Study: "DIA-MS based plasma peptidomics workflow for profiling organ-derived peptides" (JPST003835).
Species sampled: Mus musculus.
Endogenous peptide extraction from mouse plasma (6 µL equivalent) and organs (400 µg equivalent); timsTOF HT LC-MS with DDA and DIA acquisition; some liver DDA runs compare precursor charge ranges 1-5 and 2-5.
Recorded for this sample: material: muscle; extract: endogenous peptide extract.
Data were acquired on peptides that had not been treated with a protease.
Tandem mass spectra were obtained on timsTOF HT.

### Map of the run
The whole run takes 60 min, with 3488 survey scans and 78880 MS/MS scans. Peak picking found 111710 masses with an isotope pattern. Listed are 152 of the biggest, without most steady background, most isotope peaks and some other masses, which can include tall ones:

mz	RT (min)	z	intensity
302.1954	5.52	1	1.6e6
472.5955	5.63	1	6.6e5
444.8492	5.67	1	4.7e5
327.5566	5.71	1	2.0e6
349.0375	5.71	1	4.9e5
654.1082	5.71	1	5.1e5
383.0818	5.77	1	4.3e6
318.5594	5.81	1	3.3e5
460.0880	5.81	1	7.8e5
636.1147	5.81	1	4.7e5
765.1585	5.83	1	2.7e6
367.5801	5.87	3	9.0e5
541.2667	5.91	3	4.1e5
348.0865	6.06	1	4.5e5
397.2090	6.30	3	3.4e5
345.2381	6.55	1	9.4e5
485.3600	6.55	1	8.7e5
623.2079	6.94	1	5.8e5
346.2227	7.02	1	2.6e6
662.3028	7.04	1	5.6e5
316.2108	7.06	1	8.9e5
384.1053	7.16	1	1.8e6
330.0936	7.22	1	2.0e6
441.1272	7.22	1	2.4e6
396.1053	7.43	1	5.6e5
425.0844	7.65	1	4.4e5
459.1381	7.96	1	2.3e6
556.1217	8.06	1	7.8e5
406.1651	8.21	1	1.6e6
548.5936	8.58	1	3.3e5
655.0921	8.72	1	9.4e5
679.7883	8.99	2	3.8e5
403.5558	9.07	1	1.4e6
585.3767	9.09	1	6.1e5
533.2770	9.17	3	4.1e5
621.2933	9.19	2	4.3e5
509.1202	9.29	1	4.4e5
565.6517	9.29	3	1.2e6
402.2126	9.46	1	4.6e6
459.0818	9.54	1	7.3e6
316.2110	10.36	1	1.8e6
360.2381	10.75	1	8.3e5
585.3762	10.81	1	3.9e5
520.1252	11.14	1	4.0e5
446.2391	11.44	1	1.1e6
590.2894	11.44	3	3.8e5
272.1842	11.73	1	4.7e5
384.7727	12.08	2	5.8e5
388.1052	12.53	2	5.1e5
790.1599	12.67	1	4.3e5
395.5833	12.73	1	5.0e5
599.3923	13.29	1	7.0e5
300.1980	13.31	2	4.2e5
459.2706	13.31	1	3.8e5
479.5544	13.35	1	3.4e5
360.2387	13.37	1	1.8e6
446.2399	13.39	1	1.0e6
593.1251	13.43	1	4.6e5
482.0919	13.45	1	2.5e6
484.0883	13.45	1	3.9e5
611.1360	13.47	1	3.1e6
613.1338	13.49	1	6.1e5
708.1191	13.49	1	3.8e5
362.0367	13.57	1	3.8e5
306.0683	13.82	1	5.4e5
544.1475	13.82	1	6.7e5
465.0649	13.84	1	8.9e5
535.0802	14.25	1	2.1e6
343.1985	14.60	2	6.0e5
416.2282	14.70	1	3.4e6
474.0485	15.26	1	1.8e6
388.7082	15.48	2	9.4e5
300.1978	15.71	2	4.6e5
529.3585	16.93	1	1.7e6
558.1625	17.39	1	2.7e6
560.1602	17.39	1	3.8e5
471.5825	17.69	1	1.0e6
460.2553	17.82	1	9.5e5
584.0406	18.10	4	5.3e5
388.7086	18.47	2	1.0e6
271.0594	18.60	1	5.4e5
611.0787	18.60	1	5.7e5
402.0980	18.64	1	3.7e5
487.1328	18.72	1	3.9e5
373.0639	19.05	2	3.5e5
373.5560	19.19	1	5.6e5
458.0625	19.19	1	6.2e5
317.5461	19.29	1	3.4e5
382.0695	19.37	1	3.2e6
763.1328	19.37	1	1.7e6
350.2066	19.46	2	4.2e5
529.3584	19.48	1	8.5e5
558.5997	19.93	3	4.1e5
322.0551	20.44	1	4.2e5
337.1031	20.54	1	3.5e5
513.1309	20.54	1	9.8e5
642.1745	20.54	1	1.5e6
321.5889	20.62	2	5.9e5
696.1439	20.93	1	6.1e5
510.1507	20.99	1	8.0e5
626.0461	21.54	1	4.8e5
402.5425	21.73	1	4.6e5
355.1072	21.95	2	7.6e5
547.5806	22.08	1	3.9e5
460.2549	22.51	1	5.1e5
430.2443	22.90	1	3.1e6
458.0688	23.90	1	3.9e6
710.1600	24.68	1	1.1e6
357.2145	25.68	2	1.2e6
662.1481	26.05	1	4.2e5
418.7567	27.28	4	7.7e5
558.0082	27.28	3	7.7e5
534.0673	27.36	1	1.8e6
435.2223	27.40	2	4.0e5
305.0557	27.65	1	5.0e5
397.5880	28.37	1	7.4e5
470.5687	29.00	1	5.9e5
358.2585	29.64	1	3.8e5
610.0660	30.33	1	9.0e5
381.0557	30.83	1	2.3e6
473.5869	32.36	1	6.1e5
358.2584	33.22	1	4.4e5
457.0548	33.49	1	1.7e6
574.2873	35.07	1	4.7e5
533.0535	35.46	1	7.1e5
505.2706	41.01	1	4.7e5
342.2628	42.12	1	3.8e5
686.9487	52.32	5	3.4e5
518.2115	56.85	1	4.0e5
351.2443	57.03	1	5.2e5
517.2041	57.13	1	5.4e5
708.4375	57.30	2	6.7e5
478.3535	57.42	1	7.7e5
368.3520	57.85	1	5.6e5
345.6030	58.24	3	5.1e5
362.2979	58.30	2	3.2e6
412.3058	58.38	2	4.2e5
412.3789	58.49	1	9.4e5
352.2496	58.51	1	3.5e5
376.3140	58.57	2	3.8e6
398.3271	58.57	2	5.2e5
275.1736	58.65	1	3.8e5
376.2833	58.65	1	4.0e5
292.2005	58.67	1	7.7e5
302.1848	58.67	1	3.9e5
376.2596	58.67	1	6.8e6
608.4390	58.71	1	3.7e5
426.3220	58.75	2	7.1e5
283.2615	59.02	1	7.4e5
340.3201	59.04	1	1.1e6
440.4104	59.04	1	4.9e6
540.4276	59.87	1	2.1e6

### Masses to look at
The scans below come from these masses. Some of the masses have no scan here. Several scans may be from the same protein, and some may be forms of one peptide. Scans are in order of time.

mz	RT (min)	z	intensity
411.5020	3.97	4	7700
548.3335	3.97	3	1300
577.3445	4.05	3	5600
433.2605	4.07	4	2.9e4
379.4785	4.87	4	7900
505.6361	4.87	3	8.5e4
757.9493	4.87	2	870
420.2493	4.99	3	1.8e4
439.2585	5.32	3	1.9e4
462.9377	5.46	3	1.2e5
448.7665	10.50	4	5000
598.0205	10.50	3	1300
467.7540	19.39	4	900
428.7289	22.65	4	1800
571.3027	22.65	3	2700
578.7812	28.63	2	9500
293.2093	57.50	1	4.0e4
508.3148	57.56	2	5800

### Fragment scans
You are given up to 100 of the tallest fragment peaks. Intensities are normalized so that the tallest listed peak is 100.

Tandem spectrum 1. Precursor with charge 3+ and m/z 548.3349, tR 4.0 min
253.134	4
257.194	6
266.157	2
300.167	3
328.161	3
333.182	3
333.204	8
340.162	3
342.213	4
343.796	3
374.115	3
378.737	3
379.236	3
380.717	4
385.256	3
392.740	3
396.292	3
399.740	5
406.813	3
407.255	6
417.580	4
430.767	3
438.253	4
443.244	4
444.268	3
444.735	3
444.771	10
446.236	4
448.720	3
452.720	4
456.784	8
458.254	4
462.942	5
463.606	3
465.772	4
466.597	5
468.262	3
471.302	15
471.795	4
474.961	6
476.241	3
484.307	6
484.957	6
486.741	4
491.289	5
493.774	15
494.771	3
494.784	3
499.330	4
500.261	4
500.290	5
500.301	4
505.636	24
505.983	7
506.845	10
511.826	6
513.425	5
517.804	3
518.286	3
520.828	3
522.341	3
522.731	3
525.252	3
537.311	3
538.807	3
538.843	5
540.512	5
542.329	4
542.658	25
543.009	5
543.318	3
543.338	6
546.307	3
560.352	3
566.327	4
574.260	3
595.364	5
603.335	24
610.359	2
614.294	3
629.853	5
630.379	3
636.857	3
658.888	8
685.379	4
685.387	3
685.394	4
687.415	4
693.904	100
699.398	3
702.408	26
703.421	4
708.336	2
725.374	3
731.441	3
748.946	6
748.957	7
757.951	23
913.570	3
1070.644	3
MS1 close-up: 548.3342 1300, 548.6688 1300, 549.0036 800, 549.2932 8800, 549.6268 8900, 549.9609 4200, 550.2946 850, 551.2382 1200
Rank 1: KKAGATAKGKVGGRWK (0.99)
Protein: Troponin T, fast skeletal muscle (Tnnt3, Q9QZ47)
Fragment assignments: 546.31: y4, 603.34: y5, 702.41: y6, 444.27: y8 2+, 693.90: y14 2+, 757.95: y15 2+, 505.64: y15 3+, 257.19: b2, 385.26: b4, 378.74: b8 2+, 407.26: b9 2+, 471.30: b10 2+, 520.83: b11 2+, 748.95: b15 2+, 685.38: y6-NH3, 685.39: y14-NH3 2+, 610.36: b7-H2O, 511.83: b11-H2O 2+, 542.33: p-H2O 3+, 542.66: p-NH3 3+, 342.21: internal GKVG

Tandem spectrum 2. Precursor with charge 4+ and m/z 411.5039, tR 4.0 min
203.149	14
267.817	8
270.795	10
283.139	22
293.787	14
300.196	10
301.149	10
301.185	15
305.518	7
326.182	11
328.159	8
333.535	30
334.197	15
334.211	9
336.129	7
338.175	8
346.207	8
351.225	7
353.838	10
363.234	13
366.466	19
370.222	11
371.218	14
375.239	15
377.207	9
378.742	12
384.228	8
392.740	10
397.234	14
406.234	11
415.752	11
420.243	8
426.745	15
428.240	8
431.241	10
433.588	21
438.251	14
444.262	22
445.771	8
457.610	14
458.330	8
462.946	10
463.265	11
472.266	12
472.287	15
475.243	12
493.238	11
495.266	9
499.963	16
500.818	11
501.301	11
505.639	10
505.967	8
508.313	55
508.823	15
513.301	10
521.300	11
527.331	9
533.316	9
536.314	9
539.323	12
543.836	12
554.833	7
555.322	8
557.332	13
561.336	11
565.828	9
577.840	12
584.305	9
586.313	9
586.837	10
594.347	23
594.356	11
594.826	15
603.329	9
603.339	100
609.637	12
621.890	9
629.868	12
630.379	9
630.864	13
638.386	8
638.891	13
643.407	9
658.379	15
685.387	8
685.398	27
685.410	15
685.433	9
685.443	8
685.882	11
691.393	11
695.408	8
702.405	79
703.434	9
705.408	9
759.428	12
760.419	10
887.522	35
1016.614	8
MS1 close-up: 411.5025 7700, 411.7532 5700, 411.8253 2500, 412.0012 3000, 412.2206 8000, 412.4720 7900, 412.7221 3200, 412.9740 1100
The same neutral mass as scan 1, at another charge and at about the same time. The peaks in common include that scan's b8 2+, y5, y6, y8 2+ and y15 3+.
Rank 1: KKAGATAKGKVGGRWK (0.99)
Protein: Troponin T, fast skeletal muscle (Tnnt3, Q9QZ47)
Fragment assignments: 603.34: y5, 702.41: y6, 415.75: y7 2+, 887.52: y8, 444.26: y8 2+, 508.31: y9 2+, 543.84: y10 2+, 594.36: y11 2+, 629.87: y12 2+, 420.24: y12 3+, 658.38: y13 2+, 462.95: y14 3+, 505.64: y15 3+, 557.33: b6, 378.74: b8 2+, 472.27: y3-NH3, 586.31: y5-NH3, 685.39: y6-NH3, 539.32: b6-H2O, 370.22: b8-NH3 2+, 301.15: internal AGAT, 301.19: internal TAK

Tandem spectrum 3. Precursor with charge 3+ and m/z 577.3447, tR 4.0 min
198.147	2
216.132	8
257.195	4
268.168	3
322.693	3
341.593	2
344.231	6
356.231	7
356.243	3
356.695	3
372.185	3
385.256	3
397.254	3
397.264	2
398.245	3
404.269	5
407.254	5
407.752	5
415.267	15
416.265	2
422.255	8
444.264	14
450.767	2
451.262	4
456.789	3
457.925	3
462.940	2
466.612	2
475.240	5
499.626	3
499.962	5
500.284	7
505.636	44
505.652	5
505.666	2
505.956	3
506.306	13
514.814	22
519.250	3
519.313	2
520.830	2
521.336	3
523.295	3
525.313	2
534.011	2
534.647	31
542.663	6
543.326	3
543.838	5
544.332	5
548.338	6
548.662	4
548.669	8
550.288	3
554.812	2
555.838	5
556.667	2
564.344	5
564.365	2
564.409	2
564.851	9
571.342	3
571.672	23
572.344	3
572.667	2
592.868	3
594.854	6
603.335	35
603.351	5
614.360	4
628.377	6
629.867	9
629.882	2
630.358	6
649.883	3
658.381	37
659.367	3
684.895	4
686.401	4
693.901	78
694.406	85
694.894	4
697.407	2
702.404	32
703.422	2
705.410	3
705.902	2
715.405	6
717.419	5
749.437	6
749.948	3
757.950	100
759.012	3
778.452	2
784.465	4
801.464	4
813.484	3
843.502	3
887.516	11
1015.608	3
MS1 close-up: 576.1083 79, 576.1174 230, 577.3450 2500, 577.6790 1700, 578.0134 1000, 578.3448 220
Relative to scan 2, the neutral mass is about 87.03 Da heavier. Recurring here: that scan's y6, y8, y8 2+, y10 2+, y12 2+, y13 2+, y14 3+ and y15 3+. Shifted by that mass, divided by the ion's charge: that scan's b8 2+ to 422.26 (b9 2+ here).
Rank 1: SKKAGATAKGKVGGRWK (0.99)
Protein: Troponin T, fast skeletal muscle (Tnnt3, Q9QZ47)
Fragment assignments: 603.34: y5, 702.40: y6, 887.52: y8, 444.26: y8 2+, 1015.61: y9, 543.84: y10 2+, 629.87: y12 2+, 658.38: y13 2+, 693.90: y14 2+, 462.94: y14 3+, 757.95: y15 2+, 505.64: y15 3+, 216.13: b2, 344.23: b3, 415.27: b4, 543.33: b6, 322.69: b7 2+, 715.41: b8, 843.50: b9, 422.26: b9 2+, 450.77: b10 2+, 514.81: b11 2+, 564.34: b12 2+, 592.87: b13 2+, 813.48: y7-NH3, 684.90: y14-H2O 2+, 749.44: y15-NH3 2+, 397.25: b4-H2O, 398.25: b4-NH3, 525.31: b6-H2O, 697.41: b8-H2O, 506.31: b11-NH3 2+, 555.84: b12-NH3 2+, 571.34: p-H2O 3+, 571.67: p-NH3 3+, 257.20: internal KK, 385.26: internal KKAG, 694.41: y14 2+ 13C

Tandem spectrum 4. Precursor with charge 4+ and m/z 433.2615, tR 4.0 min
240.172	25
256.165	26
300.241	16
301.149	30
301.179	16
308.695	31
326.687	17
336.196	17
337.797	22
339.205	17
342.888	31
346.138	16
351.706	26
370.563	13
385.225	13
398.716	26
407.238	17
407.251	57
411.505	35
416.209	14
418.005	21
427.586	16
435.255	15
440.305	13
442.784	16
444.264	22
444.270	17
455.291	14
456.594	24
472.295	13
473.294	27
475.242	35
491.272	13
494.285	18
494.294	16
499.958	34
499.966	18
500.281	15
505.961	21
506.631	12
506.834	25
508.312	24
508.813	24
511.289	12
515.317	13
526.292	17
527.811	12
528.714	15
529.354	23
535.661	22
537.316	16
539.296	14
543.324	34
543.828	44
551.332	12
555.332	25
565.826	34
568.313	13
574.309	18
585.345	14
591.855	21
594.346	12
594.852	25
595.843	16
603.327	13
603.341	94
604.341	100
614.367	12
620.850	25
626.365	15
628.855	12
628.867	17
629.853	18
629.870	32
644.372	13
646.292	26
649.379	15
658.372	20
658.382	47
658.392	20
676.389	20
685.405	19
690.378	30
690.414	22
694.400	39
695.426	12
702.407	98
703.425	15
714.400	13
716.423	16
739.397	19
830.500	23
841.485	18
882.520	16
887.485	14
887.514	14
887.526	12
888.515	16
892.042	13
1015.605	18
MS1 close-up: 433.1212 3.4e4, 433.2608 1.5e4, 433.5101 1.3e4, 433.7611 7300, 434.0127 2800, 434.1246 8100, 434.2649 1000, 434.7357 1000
Same neutral mass as scan 3, in a different charge state and at about the same time. The peaks in common include that scan's y5, y6, y8, y8 2+, y9, y10 2+, y12 2+ and y13 2+.
Rank 1: SKKAGATAKGKVGGRWK (0.99)
Protein: Troponin T, fast skeletal muscle (Tnnt3, Q9QZ47)
Fragment assignments: 603.34: y5, 702.41: y6, 351.71: y6 2+, 830.50: y7, 887.53: y8, 444.26: y8 2+, 1015.61: y9, 508.31: y9 2+, 339.21: y9 3+, 543.83: y10 2+, 594.35: y11 2+, 629.87: y12 2+, 658.38: y13 2+, 411.51: y16 4+, 472.30: b5, 543.32: b6, 644.37: b7, 407.24: y7-NH3 2+, 585.35: y11-H2O 2+, 649.38: y13-H2O 2+, 526.29: b6-NH3, 626.37: b7-H2O, 882.52: b10-H2O, 690.41: b15-H2O 2+, 301.15: internal AGAT, 508.81: y9 2+ 13C

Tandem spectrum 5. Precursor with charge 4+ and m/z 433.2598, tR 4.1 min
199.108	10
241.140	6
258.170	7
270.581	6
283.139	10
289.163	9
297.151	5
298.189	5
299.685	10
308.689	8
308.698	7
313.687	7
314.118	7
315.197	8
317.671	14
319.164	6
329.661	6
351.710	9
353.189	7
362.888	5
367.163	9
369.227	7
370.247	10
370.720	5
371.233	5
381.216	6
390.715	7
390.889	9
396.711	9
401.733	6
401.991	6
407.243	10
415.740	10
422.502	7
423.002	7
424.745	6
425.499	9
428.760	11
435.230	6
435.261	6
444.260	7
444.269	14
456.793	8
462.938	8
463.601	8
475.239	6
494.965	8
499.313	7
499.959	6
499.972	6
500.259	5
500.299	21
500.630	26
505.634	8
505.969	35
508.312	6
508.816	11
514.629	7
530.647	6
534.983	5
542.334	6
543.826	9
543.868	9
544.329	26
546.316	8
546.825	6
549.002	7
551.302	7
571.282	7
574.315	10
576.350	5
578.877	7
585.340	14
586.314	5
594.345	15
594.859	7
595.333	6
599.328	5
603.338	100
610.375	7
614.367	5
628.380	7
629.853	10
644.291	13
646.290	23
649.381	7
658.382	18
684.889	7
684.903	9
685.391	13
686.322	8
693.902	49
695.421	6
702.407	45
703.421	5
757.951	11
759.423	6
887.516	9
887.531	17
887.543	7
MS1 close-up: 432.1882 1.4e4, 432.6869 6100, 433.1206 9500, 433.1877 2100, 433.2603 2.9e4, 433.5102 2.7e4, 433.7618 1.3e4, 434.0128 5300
Same neutral mass as scan 3, in a different charge state and at about the same time. Recurring here: scan 3's y8, y8 2+, y10 2+, y13 2+, y14 2+, y14 3+, y15 2+ and y15 3+.
Rank 1: SKKAGATAKGKVGGRWK (0.99)
Protein: Troponin T, fast skeletal muscle (Tnnt3, Q9QZ47)
Fragment assignments: 546.32: y4, 603.34: y5, 702.41: y6, 351.71: y6 2+, 887.52: y8, 444.26: y8 2+, 508.31: y9 2+, 543.83: y10 2+, 362.89: y10 3+, 594.35: y11 2+, 658.38: y13 2+, 693.90: y14 2+, 462.94: y14 3+, 757.95: y15 2+, 505.63: y15 3+, 586.31: y5-NH3, 685.39: y6-NH3, 407.24: y7-NH3 2+, 585.34: y11-H2O 2+, 649.38: y13-H2O 2+, 684.90: y14-H2O 2+, 199.11: b2-NH3, 313.69: b7-H2O 2+, 428.76: p-H2O 4+

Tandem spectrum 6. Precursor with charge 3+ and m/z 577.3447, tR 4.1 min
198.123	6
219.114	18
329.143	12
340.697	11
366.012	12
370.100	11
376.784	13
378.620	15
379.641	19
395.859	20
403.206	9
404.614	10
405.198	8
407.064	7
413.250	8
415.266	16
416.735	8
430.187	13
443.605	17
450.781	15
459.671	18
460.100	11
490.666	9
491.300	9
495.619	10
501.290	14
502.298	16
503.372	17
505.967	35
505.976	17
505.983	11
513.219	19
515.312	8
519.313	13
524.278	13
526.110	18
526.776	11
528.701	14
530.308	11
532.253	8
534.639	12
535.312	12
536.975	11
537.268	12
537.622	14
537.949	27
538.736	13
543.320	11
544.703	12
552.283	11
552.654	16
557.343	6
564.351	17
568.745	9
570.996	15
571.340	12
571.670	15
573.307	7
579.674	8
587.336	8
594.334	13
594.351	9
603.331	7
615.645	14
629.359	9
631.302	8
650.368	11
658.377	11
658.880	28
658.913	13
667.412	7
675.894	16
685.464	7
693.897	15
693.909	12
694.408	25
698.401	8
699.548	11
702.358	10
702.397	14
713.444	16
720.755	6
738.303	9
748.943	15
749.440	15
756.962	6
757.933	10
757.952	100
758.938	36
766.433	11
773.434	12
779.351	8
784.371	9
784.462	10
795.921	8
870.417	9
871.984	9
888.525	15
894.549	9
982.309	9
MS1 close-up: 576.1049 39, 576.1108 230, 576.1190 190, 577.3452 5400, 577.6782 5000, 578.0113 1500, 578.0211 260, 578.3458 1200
The same precursor as scan 3 and at about the same time. Recurring here: scan 3's b4, b6, b12 2+, y5, y6, y13 2+, y14 2+ and y15 2+.
Rank 1: SKKAGATAKGKVGGRWK (0.90)
Protein: Troponin T, fast skeletal muscle (Tnnt3, Q9QZ47)
Fragment assignments: 603.33: y5, 702.40: y6, 594.35: y11 2+, 658.38: y13 2+, 693.90: y14 2+, 757.95: y15 2+, 415.27: b4, 543.32: b6, 564.35: b12 2+, 535.31: y10-NH3 2+, 748.94: y15-H2O 2+, 749.44: y15-NH3 2+, 198.12: b2-H2O, 413.25: b9-H2O 2+, 571.34: p-H2O 3+, 571.67: p-NH3 3+

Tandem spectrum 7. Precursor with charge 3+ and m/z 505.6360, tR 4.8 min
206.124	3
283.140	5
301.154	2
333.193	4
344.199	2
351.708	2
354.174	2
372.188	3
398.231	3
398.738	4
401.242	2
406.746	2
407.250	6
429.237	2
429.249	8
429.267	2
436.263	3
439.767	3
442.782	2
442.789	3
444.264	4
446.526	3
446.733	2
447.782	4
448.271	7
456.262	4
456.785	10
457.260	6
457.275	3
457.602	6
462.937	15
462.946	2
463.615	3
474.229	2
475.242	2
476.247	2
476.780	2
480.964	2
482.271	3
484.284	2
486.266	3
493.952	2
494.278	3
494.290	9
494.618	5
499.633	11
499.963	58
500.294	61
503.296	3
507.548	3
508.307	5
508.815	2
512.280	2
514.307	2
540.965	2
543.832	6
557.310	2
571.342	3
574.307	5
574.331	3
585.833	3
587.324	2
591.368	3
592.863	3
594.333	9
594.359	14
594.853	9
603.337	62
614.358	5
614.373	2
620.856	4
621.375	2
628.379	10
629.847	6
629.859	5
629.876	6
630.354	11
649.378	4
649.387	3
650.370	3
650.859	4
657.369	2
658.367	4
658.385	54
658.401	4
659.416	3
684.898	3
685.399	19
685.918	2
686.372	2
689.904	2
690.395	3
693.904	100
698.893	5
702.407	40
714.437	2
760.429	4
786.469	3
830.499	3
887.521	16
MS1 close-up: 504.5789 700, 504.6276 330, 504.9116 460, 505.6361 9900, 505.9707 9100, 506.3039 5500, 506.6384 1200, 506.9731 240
Against scan 1, this peptide measures about 128.10 Da lighter. Shared peaks include scan 1's y5, y6, y8 2+ and y14 2+. Shifted by that mass, divided by the ion's charge: scan 1's b10 2+ to 407.25 (b9 2+ here), b11 2+ to 456.79 (b10 2+ here), b15 2+ to 684.90 (b14 2+ here), y15 3+ to 462.94 (y14 3+ here).
Rank 1: KAGATAKGKVGGRWK (0.99)
Protein: Troponin T, fast skeletal muscle (Tnnt3, Q9QZ47)
Fragment assignments: 333.19: y2, 603.34: y5, 702.41: y6, 351.71: y6 2+, 830.50: y7, 887.52: y8, 444.26: y8 2+, 508.31: y9 2+, 543.83: y10 2+, 594.36: y11 2+, 629.88: y12 2+, 658.39: y13 2+, 693.90: y14 2+, 462.94: y14 3+, 429.25: b5, 628.38: b7, 685.40: b8, 407.25: b9 2+, 456.79: b10 2+, 684.90: b14 2+, 649.38: y13-H2O 2+, 206.12: b5-H2O 2+, 482.27: b6-H2O, 398.74: b9-NH3 2+, 447.78: b10-H2O 2+, 448.27: b10-NH3 2+, 476.78: b11-NH3 2+, 499.63: p-H2O 3+, 499.96: p-NH3 3+, 301.15: internal AGAT, 500.29: p-NH3 3+ 13C

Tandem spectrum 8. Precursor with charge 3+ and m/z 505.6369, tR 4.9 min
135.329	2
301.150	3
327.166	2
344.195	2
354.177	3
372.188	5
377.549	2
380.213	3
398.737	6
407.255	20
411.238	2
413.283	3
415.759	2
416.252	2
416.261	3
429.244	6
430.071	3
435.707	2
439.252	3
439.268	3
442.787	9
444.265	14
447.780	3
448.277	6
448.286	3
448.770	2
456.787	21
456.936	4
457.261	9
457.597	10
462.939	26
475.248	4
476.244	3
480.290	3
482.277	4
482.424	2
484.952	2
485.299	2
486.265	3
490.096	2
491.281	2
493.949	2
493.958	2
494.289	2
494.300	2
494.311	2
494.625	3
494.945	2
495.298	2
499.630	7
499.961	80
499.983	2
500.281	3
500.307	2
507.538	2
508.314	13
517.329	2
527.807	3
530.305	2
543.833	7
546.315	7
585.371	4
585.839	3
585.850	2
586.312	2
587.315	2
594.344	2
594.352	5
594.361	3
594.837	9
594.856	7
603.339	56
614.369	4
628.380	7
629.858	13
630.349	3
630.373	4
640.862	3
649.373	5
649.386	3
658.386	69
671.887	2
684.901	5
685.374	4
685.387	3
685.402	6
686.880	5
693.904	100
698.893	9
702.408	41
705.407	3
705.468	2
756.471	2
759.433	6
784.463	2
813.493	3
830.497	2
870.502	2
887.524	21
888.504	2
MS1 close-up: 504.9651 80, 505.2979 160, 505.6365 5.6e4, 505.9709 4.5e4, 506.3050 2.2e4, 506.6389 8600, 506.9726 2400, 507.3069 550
Same precursor as scan 7 and at about the same time. Recurring here: scan 7's y8, y8 2+, y9 2+, y10 2+, y11 2+, y13 2+, y14 2+ and y14 3+.
Rank 1: KAGATAKGKVGGRWK (0.99)
Protein: Troponin T, fast skeletal muscle (Tnnt3, Q9QZ47)
Fragment assignments: 546.32: y4, 603.34: y5, 702.41: y6, 830.50: y7, 415.76: y7 2+, 887.52: y8, 444.27: y8 2+, 508.31: y9 2+, 543.83: y10 2+, 594.35: y11 2+, 658.39: y13 2+, 693.90: y14 2+, 462.94: y14 3+, 429.24: b5, 500.28: b6, 628.38: b7, 685.40: b8, 813.49: b9, 407.26: b9 2+, 456.79: b10 2+, 485.30: b11 2+, 684.90: b14 2+, 586.31: y5-NH3, 685.37: y6-NH3, 870.50: y8-NH3, 585.84: y11-NH3 2+, 649.37: y13-H2O 2+, 685.39: y14-NH3 2+, 411.24: b5-H2O, 482.28: b6-H2O, 398.74: b9-NH3 2+, 447.78: b10-H2O 2+, 448.28: b10-NH3 2+, 499.63: p-H2O 3+, 499.96: p-NH3 3+, 301.15: internal AGAT, 416.26: y7 2+ 13C, 594.86: y11 2+ 13C

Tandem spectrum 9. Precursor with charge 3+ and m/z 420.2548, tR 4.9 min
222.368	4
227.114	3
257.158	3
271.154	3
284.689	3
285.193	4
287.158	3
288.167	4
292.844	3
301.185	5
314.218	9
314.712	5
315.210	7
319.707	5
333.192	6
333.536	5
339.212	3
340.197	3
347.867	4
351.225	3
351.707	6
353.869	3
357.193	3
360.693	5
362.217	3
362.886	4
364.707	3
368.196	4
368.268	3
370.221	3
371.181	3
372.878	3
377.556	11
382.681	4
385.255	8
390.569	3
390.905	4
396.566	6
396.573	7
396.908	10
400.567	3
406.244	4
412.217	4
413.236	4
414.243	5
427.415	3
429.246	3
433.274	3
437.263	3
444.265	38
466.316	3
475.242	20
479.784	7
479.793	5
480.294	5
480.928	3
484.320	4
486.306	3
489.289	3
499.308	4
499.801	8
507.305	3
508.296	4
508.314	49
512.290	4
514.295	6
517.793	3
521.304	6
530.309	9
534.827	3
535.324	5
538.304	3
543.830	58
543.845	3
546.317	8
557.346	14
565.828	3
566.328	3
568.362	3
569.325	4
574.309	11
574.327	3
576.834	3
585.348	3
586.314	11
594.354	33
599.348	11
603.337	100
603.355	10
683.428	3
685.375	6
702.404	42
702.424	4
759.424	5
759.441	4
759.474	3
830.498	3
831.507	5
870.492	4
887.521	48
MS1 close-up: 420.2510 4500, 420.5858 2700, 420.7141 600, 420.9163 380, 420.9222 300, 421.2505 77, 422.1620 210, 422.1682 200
Against scan 7, this peptide measures about 256.14 Da lighter. The peaks in common include scan 7's y6, y6 2+, y7, y8, y8 2+, y9 2+, y10 2+ and y11 2+. Moved by the same mass: scan 7's b8 to 429.25 (b5 here).
Rank 1: ATAKGKVGGRWK (0.90)
Protein: Troponin T, fast skeletal muscle (Tnnt3, Q9QZ47)
Fragment assignments: 333.19: y2, 489.29: y3, 546.32: y4, 603.34: y5, 702.40: y6, 351.71: y6 2+, 830.50: y7, 887.52: y8, 444.27: y8 2+, 508.31: y9 2+, 339.21: y9 3+, 543.83: y10 2+, 362.89: y10 3+, 594.35: y11 2+, 396.57: y11 3+, 429.25: b5, 557.35: b6, 586.31: y5-NH3, 685.38: y6-NH3, 870.49: y8-NH3, 499.80: y9-NH3 2+, 535.32: y10-NH3 2+, 585.35: y11-H2O 2+, 412.22: b5-NH3, 319.71: b7-H2O 2+, 414.24: p-H2O 3+, 271.15: internal GGR, 285.19: internal GKV, 301.19: internal TAK, 314.22: internal KGK, 370.22: internal VGGR, 385.26: internal AKGK, 396.91: y11 3+ 13C

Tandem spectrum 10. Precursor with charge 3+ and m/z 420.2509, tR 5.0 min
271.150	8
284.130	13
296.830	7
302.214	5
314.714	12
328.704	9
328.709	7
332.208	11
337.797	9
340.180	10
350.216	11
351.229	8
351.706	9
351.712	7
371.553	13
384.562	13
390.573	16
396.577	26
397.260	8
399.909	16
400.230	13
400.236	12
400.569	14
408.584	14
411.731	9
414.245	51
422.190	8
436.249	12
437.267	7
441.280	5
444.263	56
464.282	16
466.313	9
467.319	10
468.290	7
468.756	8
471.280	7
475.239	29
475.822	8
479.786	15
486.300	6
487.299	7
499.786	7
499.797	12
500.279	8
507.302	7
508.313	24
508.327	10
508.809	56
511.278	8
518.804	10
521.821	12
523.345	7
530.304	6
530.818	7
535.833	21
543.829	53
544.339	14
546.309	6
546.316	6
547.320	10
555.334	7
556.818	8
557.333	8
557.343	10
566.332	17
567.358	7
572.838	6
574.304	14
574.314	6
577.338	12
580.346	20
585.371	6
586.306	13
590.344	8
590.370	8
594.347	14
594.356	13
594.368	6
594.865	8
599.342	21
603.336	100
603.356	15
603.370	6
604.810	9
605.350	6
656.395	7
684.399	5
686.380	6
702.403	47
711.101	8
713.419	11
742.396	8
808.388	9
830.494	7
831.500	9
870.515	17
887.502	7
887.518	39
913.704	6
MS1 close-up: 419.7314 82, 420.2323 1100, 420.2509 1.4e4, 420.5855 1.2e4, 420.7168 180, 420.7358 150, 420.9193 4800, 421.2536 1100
The same precursor as scan 9 and at about the same time. The peaks in common include scan 9's y6, y6 2+, y7, y8, y8 2+, y9 2+, y10 2+ and y11 2+.
Rank 1: ATAKGKVGGRWK (0.99)
Protein: Troponin T, fast skeletal muscle (Tnnt3, Q9QZ47)
Fragment assignments: 546.32: y4, 603.34: y5, 702.40: y6, 351.71: y6 2+, 830.49: y7, 887.52: y8, 444.26: y8 2+, 508.31: y9 2+, 543.83: y10 2+, 594.36: y11 2+, 557.34: b6, 328.71: b7 2+, 713.42: b8, 556.82: b11 2+, 471.28: y3-H2O, 586.31: y5-NH3, 499.80: y9-NH3 2+, 414.25: p-H2O 3+, 271.15: internal GGR

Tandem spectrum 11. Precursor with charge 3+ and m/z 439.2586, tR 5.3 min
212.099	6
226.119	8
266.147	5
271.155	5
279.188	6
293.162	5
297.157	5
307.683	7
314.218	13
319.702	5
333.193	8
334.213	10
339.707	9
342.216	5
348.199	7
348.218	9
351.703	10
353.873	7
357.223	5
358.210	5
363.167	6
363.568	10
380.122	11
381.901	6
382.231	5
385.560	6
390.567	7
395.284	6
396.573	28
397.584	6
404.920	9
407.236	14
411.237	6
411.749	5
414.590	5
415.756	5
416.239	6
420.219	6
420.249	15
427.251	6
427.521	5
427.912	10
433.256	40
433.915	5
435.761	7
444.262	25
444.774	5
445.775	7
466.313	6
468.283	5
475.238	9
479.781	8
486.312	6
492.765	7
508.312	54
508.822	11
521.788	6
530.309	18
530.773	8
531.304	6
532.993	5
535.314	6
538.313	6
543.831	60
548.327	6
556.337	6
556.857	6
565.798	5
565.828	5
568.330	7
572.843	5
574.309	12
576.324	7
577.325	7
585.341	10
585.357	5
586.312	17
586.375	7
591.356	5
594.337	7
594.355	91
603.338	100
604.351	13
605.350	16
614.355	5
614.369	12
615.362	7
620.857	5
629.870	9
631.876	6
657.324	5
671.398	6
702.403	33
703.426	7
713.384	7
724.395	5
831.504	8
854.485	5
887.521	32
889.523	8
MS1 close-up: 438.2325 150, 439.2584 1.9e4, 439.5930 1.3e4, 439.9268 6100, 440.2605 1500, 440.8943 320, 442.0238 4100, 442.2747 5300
Against scan 9, this peptide measures about 57.01 Da heavier. Recurring here: scan 9's y6, y6 2+, y8, y8 2+, y9 2+, y10 2+, y11 2+ and y11 3+. Shifted by that mass: scan 9's b6 to 614.37 (b7 here).
Rank 1: GATAKGKVGGRWK (0.99)
Protein: Troponin T, fast skeletal muscle (Tnnt3, Q9QZ47)
Fragment assignments: 333.19: y2, 603.34: y5, 702.40: y6, 351.70: y6 2+, 415.76: y7 2+, 887.52: y8, 444.26: y8 2+, 508.31: y9 2+, 543.83: y10 2+, 594.36: y11 2+, 396.57: y11 3+, 629.87: y12 2+, 420.25: y12 3+, 614.37: b7, 307.68: b7 2+, 357.22: b8 2+, 585.34: b12 2+, 586.31: y5-NH3, 407.24: y7-NH3 2+, 535.31: y10-NH3 2+, 620.86: y12-H2O 2+, 212.10: b3-H2O, 411.24: b5-H2O, 348.22: b8-H2O 2+, 576.32: b12-H2O 2+, 433.26: p-H2O 3+, 314.22: internal KGK, 342.22: internal GKVG, 358.21: internal TAKG

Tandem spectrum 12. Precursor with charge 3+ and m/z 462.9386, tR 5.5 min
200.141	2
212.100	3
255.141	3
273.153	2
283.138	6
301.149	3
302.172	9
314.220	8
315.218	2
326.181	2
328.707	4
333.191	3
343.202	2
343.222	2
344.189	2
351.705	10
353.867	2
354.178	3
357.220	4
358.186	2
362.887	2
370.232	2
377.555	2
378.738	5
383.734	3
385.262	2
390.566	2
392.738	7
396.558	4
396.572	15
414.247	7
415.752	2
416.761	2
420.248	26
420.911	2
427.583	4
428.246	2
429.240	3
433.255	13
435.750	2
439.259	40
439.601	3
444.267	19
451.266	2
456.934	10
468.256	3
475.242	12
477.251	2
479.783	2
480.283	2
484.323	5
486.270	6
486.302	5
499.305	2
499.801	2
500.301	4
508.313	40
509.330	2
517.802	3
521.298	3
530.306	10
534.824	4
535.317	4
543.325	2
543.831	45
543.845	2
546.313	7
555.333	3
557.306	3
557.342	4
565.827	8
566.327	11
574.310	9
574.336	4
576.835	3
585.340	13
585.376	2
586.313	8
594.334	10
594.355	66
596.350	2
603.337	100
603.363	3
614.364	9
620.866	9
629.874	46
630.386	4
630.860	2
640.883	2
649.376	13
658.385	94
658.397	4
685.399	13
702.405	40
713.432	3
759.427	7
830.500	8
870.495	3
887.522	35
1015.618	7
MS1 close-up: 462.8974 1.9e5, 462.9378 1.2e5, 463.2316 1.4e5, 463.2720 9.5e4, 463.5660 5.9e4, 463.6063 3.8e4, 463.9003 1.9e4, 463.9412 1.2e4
Compared with scan 11, this peptide measures about 71.04 Da heavier. Shared peaks include that scan's y8, y8 2+, y9 2+, y10 2+, y11 2+, y11 3+, y12 2+ and y12 3+. Shifted by that mass, divided by the ion's charge: scan 11's b7 to 685.40 (b8 here), b7 2+ to 343.20 (b8 2+ here), b8 2+ to 392.74 (b9 2+ here).
Rank 1: AGATAKGKVGGRWK (0.99)
Protein: Troponin T, fast skeletal muscle (Tnnt3, Q9QZ47)
Fragment assignments: 333.19: y2, 546.31: y4, 603.34: y5, 302.17: y5 2+, 702.41: y6, 351.71: y6 2+, 830.50: y7, 415.75: y7 2+, 887.52: y8, 444.27: y8 2+, 1015.62: y9, 508.31: y9 2+, 543.83: y10 2+, 594.36: y11 2+, 396.57: y11 3+, 629.87: y12 2+, 420.25: y12 3+, 658.39: y13 2+, 439.26: y13 3+, 301.15: b4, 557.31: b7, 685.40: b8, 343.20: b8 2+, 392.74: b9 2+, 586.31: y5-NH3, 870.50: y8-NH3, 435.75: y8-NH3 2+, 499.80: y9-NH3 2+, 535.32: y10-NH3 2+, 620.87: y12-H2O 2+, 649.38: y13-H2O 2+, 283.14: b4-H2O, 354.18: b5-H2O, 383.73: b9-H2O 2+, 456.93: p-H2O 3+, 200.14: internal AK, 314.22: internal KGK

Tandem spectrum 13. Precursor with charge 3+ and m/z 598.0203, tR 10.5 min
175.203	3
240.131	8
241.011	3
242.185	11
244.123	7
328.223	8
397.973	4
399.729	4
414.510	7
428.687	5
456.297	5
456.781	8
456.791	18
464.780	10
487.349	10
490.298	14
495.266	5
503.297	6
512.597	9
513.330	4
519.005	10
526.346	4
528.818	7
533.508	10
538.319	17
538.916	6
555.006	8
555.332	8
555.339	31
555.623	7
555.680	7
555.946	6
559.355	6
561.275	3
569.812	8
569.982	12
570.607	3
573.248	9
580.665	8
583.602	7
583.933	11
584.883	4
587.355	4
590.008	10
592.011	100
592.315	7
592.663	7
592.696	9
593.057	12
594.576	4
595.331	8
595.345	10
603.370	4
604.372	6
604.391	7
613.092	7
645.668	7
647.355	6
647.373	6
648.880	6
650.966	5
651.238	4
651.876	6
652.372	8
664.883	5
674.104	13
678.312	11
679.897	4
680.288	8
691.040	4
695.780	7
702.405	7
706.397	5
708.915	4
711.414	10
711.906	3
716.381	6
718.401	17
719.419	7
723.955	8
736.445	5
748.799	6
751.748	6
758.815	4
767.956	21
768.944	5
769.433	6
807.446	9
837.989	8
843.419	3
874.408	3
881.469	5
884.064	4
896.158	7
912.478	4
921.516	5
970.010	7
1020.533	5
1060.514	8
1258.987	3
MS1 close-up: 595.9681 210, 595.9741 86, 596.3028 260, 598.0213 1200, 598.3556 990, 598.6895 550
Rank 1: EKLKRQKYDITTLR (0.99)
Protein: Troponin T, fast skeletal muscle (Tnnt3, Q9QZ47)
Fragment assignments: 490.30: y4, 718.40: y6, 881.47: y7, 647.37: y10 2+, 711.41: y11 2+, 767.96: y12 2+, 555.01: y13 3+, 456.30: b7 2+, 595.35: b9 2+, 651.88: b10 2+, 702.41: b11 2+, 240.13: b2-H2O, 528.82: b8-H2O 2+, 592.01: p-H2O 3+, 526.35: internal LKRQ, 652.37: b10 2+ 13C

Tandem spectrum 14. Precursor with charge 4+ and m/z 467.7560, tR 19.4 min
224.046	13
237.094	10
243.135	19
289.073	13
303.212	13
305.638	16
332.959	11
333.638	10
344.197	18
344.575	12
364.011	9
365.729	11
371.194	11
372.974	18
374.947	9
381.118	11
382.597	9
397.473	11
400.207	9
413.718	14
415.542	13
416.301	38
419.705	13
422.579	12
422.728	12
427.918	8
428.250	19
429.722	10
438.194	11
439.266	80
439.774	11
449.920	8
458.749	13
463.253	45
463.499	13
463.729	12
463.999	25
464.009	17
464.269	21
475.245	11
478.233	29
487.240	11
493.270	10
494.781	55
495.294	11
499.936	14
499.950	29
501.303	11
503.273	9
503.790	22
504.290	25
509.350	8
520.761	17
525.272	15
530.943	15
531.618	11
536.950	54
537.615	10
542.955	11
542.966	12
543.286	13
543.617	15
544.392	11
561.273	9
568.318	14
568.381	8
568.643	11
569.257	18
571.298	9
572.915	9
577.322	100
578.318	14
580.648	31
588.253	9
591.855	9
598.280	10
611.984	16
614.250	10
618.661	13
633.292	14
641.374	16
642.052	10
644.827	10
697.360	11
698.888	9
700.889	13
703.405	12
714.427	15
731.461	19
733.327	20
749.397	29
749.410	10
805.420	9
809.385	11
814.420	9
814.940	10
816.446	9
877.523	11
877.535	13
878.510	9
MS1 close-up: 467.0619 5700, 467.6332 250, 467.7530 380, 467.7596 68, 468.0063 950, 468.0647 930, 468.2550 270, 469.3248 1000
Rank 1: QLETDKFEFGEKLKR (0.99)
Protein: Troponin T, fast skeletal muscle (Tnnt3, Q9QZ47)
Fragment assignments: 303.21: y2, 416.30: y3, 544.39: y4, 365.73: y6 2+, 877.52: y7, 439.27: y7 2+, 503.79: y8 2+, 577.32: y9 2+, 641.37: y10 2+, 427.92: y10 3+, 698.89: y11 2+, 749.41: y12 2+, 499.94: y12 3+, 542.96: y13 3+, 580.65: y14 3+, 371.19: b3, 598.28: b10 2+, 494.78: y8-H2O 2+, 568.32: y9-H2O 2+, 805.42: y13-NH3 2+, 569.26: b5-H2O, 697.36: b6-H2O, 487.24: b8-H2O 2+, 463.25: p-H2O 4+, 463.50: p-NH3 4+, 428.25: internal GEKL, 504.29: y8 2+ 13C, 543.29: y13 3+ 13C, 543.62: y13 3+ 13C2

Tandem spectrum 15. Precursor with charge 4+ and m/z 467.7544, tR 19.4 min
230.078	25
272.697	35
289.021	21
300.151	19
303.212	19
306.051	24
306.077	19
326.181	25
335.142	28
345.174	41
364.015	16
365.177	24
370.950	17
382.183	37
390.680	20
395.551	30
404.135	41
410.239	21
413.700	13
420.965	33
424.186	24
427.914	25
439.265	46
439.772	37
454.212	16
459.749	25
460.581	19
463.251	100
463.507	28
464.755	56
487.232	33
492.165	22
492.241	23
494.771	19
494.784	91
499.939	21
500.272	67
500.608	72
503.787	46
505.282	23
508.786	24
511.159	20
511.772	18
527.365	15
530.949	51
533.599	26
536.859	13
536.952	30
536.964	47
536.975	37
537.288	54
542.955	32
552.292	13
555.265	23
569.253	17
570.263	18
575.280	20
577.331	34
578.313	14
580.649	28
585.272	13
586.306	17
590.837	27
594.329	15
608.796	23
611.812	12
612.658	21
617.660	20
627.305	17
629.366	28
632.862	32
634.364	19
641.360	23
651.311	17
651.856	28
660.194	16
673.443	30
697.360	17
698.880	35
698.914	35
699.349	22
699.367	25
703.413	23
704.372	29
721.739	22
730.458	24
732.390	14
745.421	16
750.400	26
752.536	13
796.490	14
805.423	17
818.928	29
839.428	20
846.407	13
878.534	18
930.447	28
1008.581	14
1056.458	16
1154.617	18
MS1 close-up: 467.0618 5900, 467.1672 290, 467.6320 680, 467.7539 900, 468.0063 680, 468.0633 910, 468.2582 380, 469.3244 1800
Same precursor as scan 14 and at about the same time. Shared peaks include that scan's y7 2+, y8 2+, y10 2+, y10 3+, y11 2+, y12 3+, y13 3+ and y14 3+.
Rank 1: QLETDKFEFGEKLKR (0.99)
Protein: Troponin T, fast skeletal muscle (Tnnt3, Q9QZ47)
Fragment assignments: 303.21: y2, 272.70: y4 2+, 673.44: y5, 730.46: y6, 439.27: y7 2+, 503.79: y8 2+, 641.36: y10 2+, 427.91: y10 3+, 698.88: y11 2+, 499.94: y12 3+, 542.96: y13 3+, 580.65: y14 3+, 527.37: y4-NH3, 494.78: y8-H2O 2+, 632.86: y10-NH3 2+, 805.42: y13-NH3 2+, 569.25: b5-H2O, 697.36: b6-H2O, 487.23: b8-H2O 2+, 463.25: p-H2O 4+, 345.17: internal TDK, 424.19: internal FEF, 492.24: internal TDKF

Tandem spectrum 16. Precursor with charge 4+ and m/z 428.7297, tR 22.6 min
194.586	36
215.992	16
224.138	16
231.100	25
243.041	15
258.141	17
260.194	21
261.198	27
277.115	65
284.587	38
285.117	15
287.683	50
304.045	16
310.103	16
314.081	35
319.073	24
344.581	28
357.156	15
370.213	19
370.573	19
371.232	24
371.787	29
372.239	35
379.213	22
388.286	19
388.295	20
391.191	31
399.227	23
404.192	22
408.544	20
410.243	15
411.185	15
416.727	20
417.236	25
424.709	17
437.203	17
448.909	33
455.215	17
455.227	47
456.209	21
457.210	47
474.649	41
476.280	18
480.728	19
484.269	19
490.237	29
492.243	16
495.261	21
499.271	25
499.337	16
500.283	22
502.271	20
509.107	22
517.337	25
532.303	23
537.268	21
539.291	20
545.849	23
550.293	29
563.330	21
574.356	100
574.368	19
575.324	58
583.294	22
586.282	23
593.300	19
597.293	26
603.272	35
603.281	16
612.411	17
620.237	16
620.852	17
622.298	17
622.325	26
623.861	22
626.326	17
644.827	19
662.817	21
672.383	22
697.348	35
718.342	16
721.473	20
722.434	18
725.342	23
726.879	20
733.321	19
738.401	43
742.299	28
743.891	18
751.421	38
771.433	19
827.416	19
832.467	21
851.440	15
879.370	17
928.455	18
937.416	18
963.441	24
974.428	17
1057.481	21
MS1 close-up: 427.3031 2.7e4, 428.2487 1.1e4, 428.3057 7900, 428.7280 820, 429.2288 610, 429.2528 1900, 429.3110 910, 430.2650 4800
Relative to scan 14, this peptide measures about 156.11 Da lighter. Shifted by that mass, divided by the ion's charge: scan 14's y3 to 260.19 (y2 here), y4 to 388.30 (y3 here), y6 2+ to 287.68 (y5 2+ here), y9 2+ to 499.27 (y8 2+ here), y10 2+ to 563.33 (y9 2+ here).
Rank 1: QLETDKFEFGEKLK (0.90)
Protein: Troponin T, fast skeletal muscle (Tnnt3, Q9QZ47)
Fragment assignments: 260.19: y2, 388.30: y3, 517.34: y4, 574.36: y5, 287.68: y5 2+, 499.27: y8 2+, 563.33: y9 2+, 662.82: b11 2+, 832.47: y7-H2O, 416.73: y7-H2O 2+, 726.88: y12-H2O 2+, 224.14: b2-H2O, 455.22: b4-NH3, 697.35: b6-H2O, 974.43: b8-NH3, 718.34: b12-NH3 2+

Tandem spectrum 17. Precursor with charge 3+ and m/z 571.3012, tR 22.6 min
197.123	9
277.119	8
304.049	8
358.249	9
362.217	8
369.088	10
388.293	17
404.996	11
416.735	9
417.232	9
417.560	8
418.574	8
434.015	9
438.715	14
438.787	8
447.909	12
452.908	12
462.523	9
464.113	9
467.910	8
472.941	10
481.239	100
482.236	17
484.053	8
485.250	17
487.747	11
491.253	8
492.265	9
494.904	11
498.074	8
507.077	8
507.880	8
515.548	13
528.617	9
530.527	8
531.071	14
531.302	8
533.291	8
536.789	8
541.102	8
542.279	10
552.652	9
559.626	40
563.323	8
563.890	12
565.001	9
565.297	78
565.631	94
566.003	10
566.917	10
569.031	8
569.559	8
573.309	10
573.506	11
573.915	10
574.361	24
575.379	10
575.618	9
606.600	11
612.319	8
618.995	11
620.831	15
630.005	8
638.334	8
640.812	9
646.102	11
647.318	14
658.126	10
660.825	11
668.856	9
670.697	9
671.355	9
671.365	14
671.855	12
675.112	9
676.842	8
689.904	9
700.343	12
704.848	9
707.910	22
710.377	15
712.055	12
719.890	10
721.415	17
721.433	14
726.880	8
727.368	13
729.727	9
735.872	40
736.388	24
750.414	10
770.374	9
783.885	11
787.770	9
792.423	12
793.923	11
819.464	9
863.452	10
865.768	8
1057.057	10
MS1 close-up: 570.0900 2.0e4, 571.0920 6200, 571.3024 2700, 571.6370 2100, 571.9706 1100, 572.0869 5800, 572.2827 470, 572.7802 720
The same neutral mass as scan 16, at another charge and at about the same time. Recurring here: scan 16's y3, y5 and y9 2+.
Rank 1: QLETDKFEFGEKLK (0.99)
Protein: Troponin T, fast skeletal muscle (Tnnt3, Q9QZ47)
Fragment assignments: 388.29: y3, 574.36: y5, 721.42: y6, 563.32: y9 2+, 620.83: y10 2+, 671.36: y11 2+, 447.91: y11 3+, 735.87: y12 2+, 792.42: y13 2+, 528.62: y13 3+, 416.74: y7-H2O 2+, 417.23: y7-NH3 2+, 612.32: y10-NH3 2+, 726.88: y12-H2O 2+, 727.37: y12-NH3 2+, 565.30: p-H2O 3+, 565.63: p-NH3 3+, 671.86: y11 2+ 13C

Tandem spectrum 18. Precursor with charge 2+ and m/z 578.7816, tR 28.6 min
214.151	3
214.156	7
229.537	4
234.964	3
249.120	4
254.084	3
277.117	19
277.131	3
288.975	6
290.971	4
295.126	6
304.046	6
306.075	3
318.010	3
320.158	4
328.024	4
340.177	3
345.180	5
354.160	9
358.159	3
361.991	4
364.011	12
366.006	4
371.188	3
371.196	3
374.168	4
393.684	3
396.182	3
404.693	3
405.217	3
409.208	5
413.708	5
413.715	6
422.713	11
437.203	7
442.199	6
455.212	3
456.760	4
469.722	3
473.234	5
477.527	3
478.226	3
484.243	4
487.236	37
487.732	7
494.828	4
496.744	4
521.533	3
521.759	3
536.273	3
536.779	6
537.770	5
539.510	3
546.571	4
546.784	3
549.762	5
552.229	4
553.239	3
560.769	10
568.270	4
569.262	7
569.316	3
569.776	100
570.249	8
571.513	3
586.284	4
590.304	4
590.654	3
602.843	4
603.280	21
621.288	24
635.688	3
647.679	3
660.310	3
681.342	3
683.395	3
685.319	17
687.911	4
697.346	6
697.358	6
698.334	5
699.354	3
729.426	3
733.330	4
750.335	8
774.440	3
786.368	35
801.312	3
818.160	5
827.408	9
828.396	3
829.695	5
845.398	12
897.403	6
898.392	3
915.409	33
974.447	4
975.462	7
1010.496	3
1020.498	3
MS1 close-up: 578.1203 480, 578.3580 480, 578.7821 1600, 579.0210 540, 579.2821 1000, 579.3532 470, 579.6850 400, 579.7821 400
Rank 1: QLETDKFEF (0.98)
Protein: Troponin T, fast skeletal muscle (Tnnt3, Q9QZ47)
Fragment assignments: 295.13: y2, 442.20: y3, 685.32: y5, 786.37: y6, 393.68: y6 2+, 915.41: y7, 371.20: b3, 277.12: y2-H2O, 897.40: y7-H2O, 898.39: y7-NH3, 1010.50: y8-H2O, 354.16: b3-NH3, 455.21: b4-NH3, 569.26: b5-H2O, 570.25: b5-NH3, 697.35: b6-H2O, 698.33: b6-NH3, 845.40: b7-NH3, 422.71: b7-H2O 2+, 974.45: b8-NH3, 487.24: b8-H2O 2+, 487.73: b8-NH3 2+, 214.16: a2, 569.78: p-H2O 2+, 345.18: internal TDK

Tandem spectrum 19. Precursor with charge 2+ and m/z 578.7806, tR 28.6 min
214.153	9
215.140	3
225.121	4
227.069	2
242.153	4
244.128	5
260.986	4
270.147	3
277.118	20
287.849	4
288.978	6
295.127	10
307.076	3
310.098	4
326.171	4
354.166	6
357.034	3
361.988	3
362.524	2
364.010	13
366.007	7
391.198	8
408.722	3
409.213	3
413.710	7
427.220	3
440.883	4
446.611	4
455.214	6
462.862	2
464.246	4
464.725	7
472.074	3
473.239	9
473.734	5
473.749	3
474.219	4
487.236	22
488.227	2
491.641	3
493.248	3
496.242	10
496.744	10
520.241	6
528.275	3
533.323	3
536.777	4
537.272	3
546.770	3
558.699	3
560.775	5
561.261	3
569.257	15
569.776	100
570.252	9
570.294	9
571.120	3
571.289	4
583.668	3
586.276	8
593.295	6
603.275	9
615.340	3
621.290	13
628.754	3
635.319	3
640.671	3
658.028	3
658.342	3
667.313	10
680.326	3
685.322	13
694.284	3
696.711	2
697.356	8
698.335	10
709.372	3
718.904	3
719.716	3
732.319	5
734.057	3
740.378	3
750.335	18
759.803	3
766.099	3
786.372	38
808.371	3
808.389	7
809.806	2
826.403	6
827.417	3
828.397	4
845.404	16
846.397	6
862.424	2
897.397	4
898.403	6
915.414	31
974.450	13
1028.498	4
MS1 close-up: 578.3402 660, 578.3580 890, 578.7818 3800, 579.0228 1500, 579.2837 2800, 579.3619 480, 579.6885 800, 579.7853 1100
The same precursor as scan 18 and at about the same time. Recurring here: that scan's y2, y5, y6 and y7.
Rank 1: QLETDKFEF (0.99)
Protein: Troponin T, fast skeletal muscle (Tnnt3, Q9QZ47)
Fragment assignments: 295.13: y2, 570.29: y4, 685.32: y5, 786.37: y6, 915.41: y7, 1028.50: y8, 242.15: b2, 496.24: b8 2+, 277.12: y2-H2O, 667.31: y5-H2O, 897.40: y7-H2O, 354.17: b3-NH3, 455.21: b4-NH3, 569.26: b5-H2O, 697.36: b6-H2O, 698.34: b6-NH3, 845.40: b7-NH3, 974.45: b8-NH3, 487.24: b8-H2O 2+, 214.15: a2, 569.78: p-H2O 2+, 244.13: internal DK, 391.20: internal DKF, 474.22: internal ETDK, 520.24: internal DKFE, 496.74: b8 2+ 13C

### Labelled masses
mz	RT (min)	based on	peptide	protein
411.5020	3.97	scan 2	KKAGATAKGKVGGRWK	Tnnt3
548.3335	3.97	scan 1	KKAGATAKGKVGGRWK	Tnnt3
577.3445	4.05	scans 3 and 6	SKKAGATAKGKVGGRWK	Tnnt3
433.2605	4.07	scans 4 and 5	SKKAGATAKGKVGGRWK	Tnnt3
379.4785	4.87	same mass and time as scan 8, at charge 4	KAGATAKGKVGGRWK	Tnnt3
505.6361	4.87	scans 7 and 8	KAGATAKGKVGGRWK	Tnnt3
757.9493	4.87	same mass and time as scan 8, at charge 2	KAGATAKGKVGGRWK	Tnnt3
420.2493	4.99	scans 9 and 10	ATAKGKVGGRWK	Tnnt3
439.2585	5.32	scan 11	GATAKGKVGGRWK	Tnnt3
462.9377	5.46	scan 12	AGATAKGKVGGRWK	Tnnt3
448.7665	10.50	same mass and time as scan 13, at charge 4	EKLKRQKYDITTLR	Tnnt3
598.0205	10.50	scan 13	EKLKRQKYDITTLR	Tnnt3
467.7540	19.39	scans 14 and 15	QLETDKFEFGEKLKR	Tnnt3
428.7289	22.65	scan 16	QLETDKFEFGEKLK	Tnnt3
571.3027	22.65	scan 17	QLETDKFEFGEKLK	Tnnt3
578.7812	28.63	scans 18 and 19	QLETDKFEF	Tnnt3
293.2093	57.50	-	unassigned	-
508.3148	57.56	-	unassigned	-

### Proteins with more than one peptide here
- Scans 1, 2, 3, 4, 5, 6, 7, 8, 9, 10, 11, 12, 13, 14, 15, 16, 17, 18 and 19: 10 peptides of Troponin T, fast skeletal muscle (Tnnt3, Q9QZ47). These scans cover residues 223-246 and 256-272 of its 272 residues.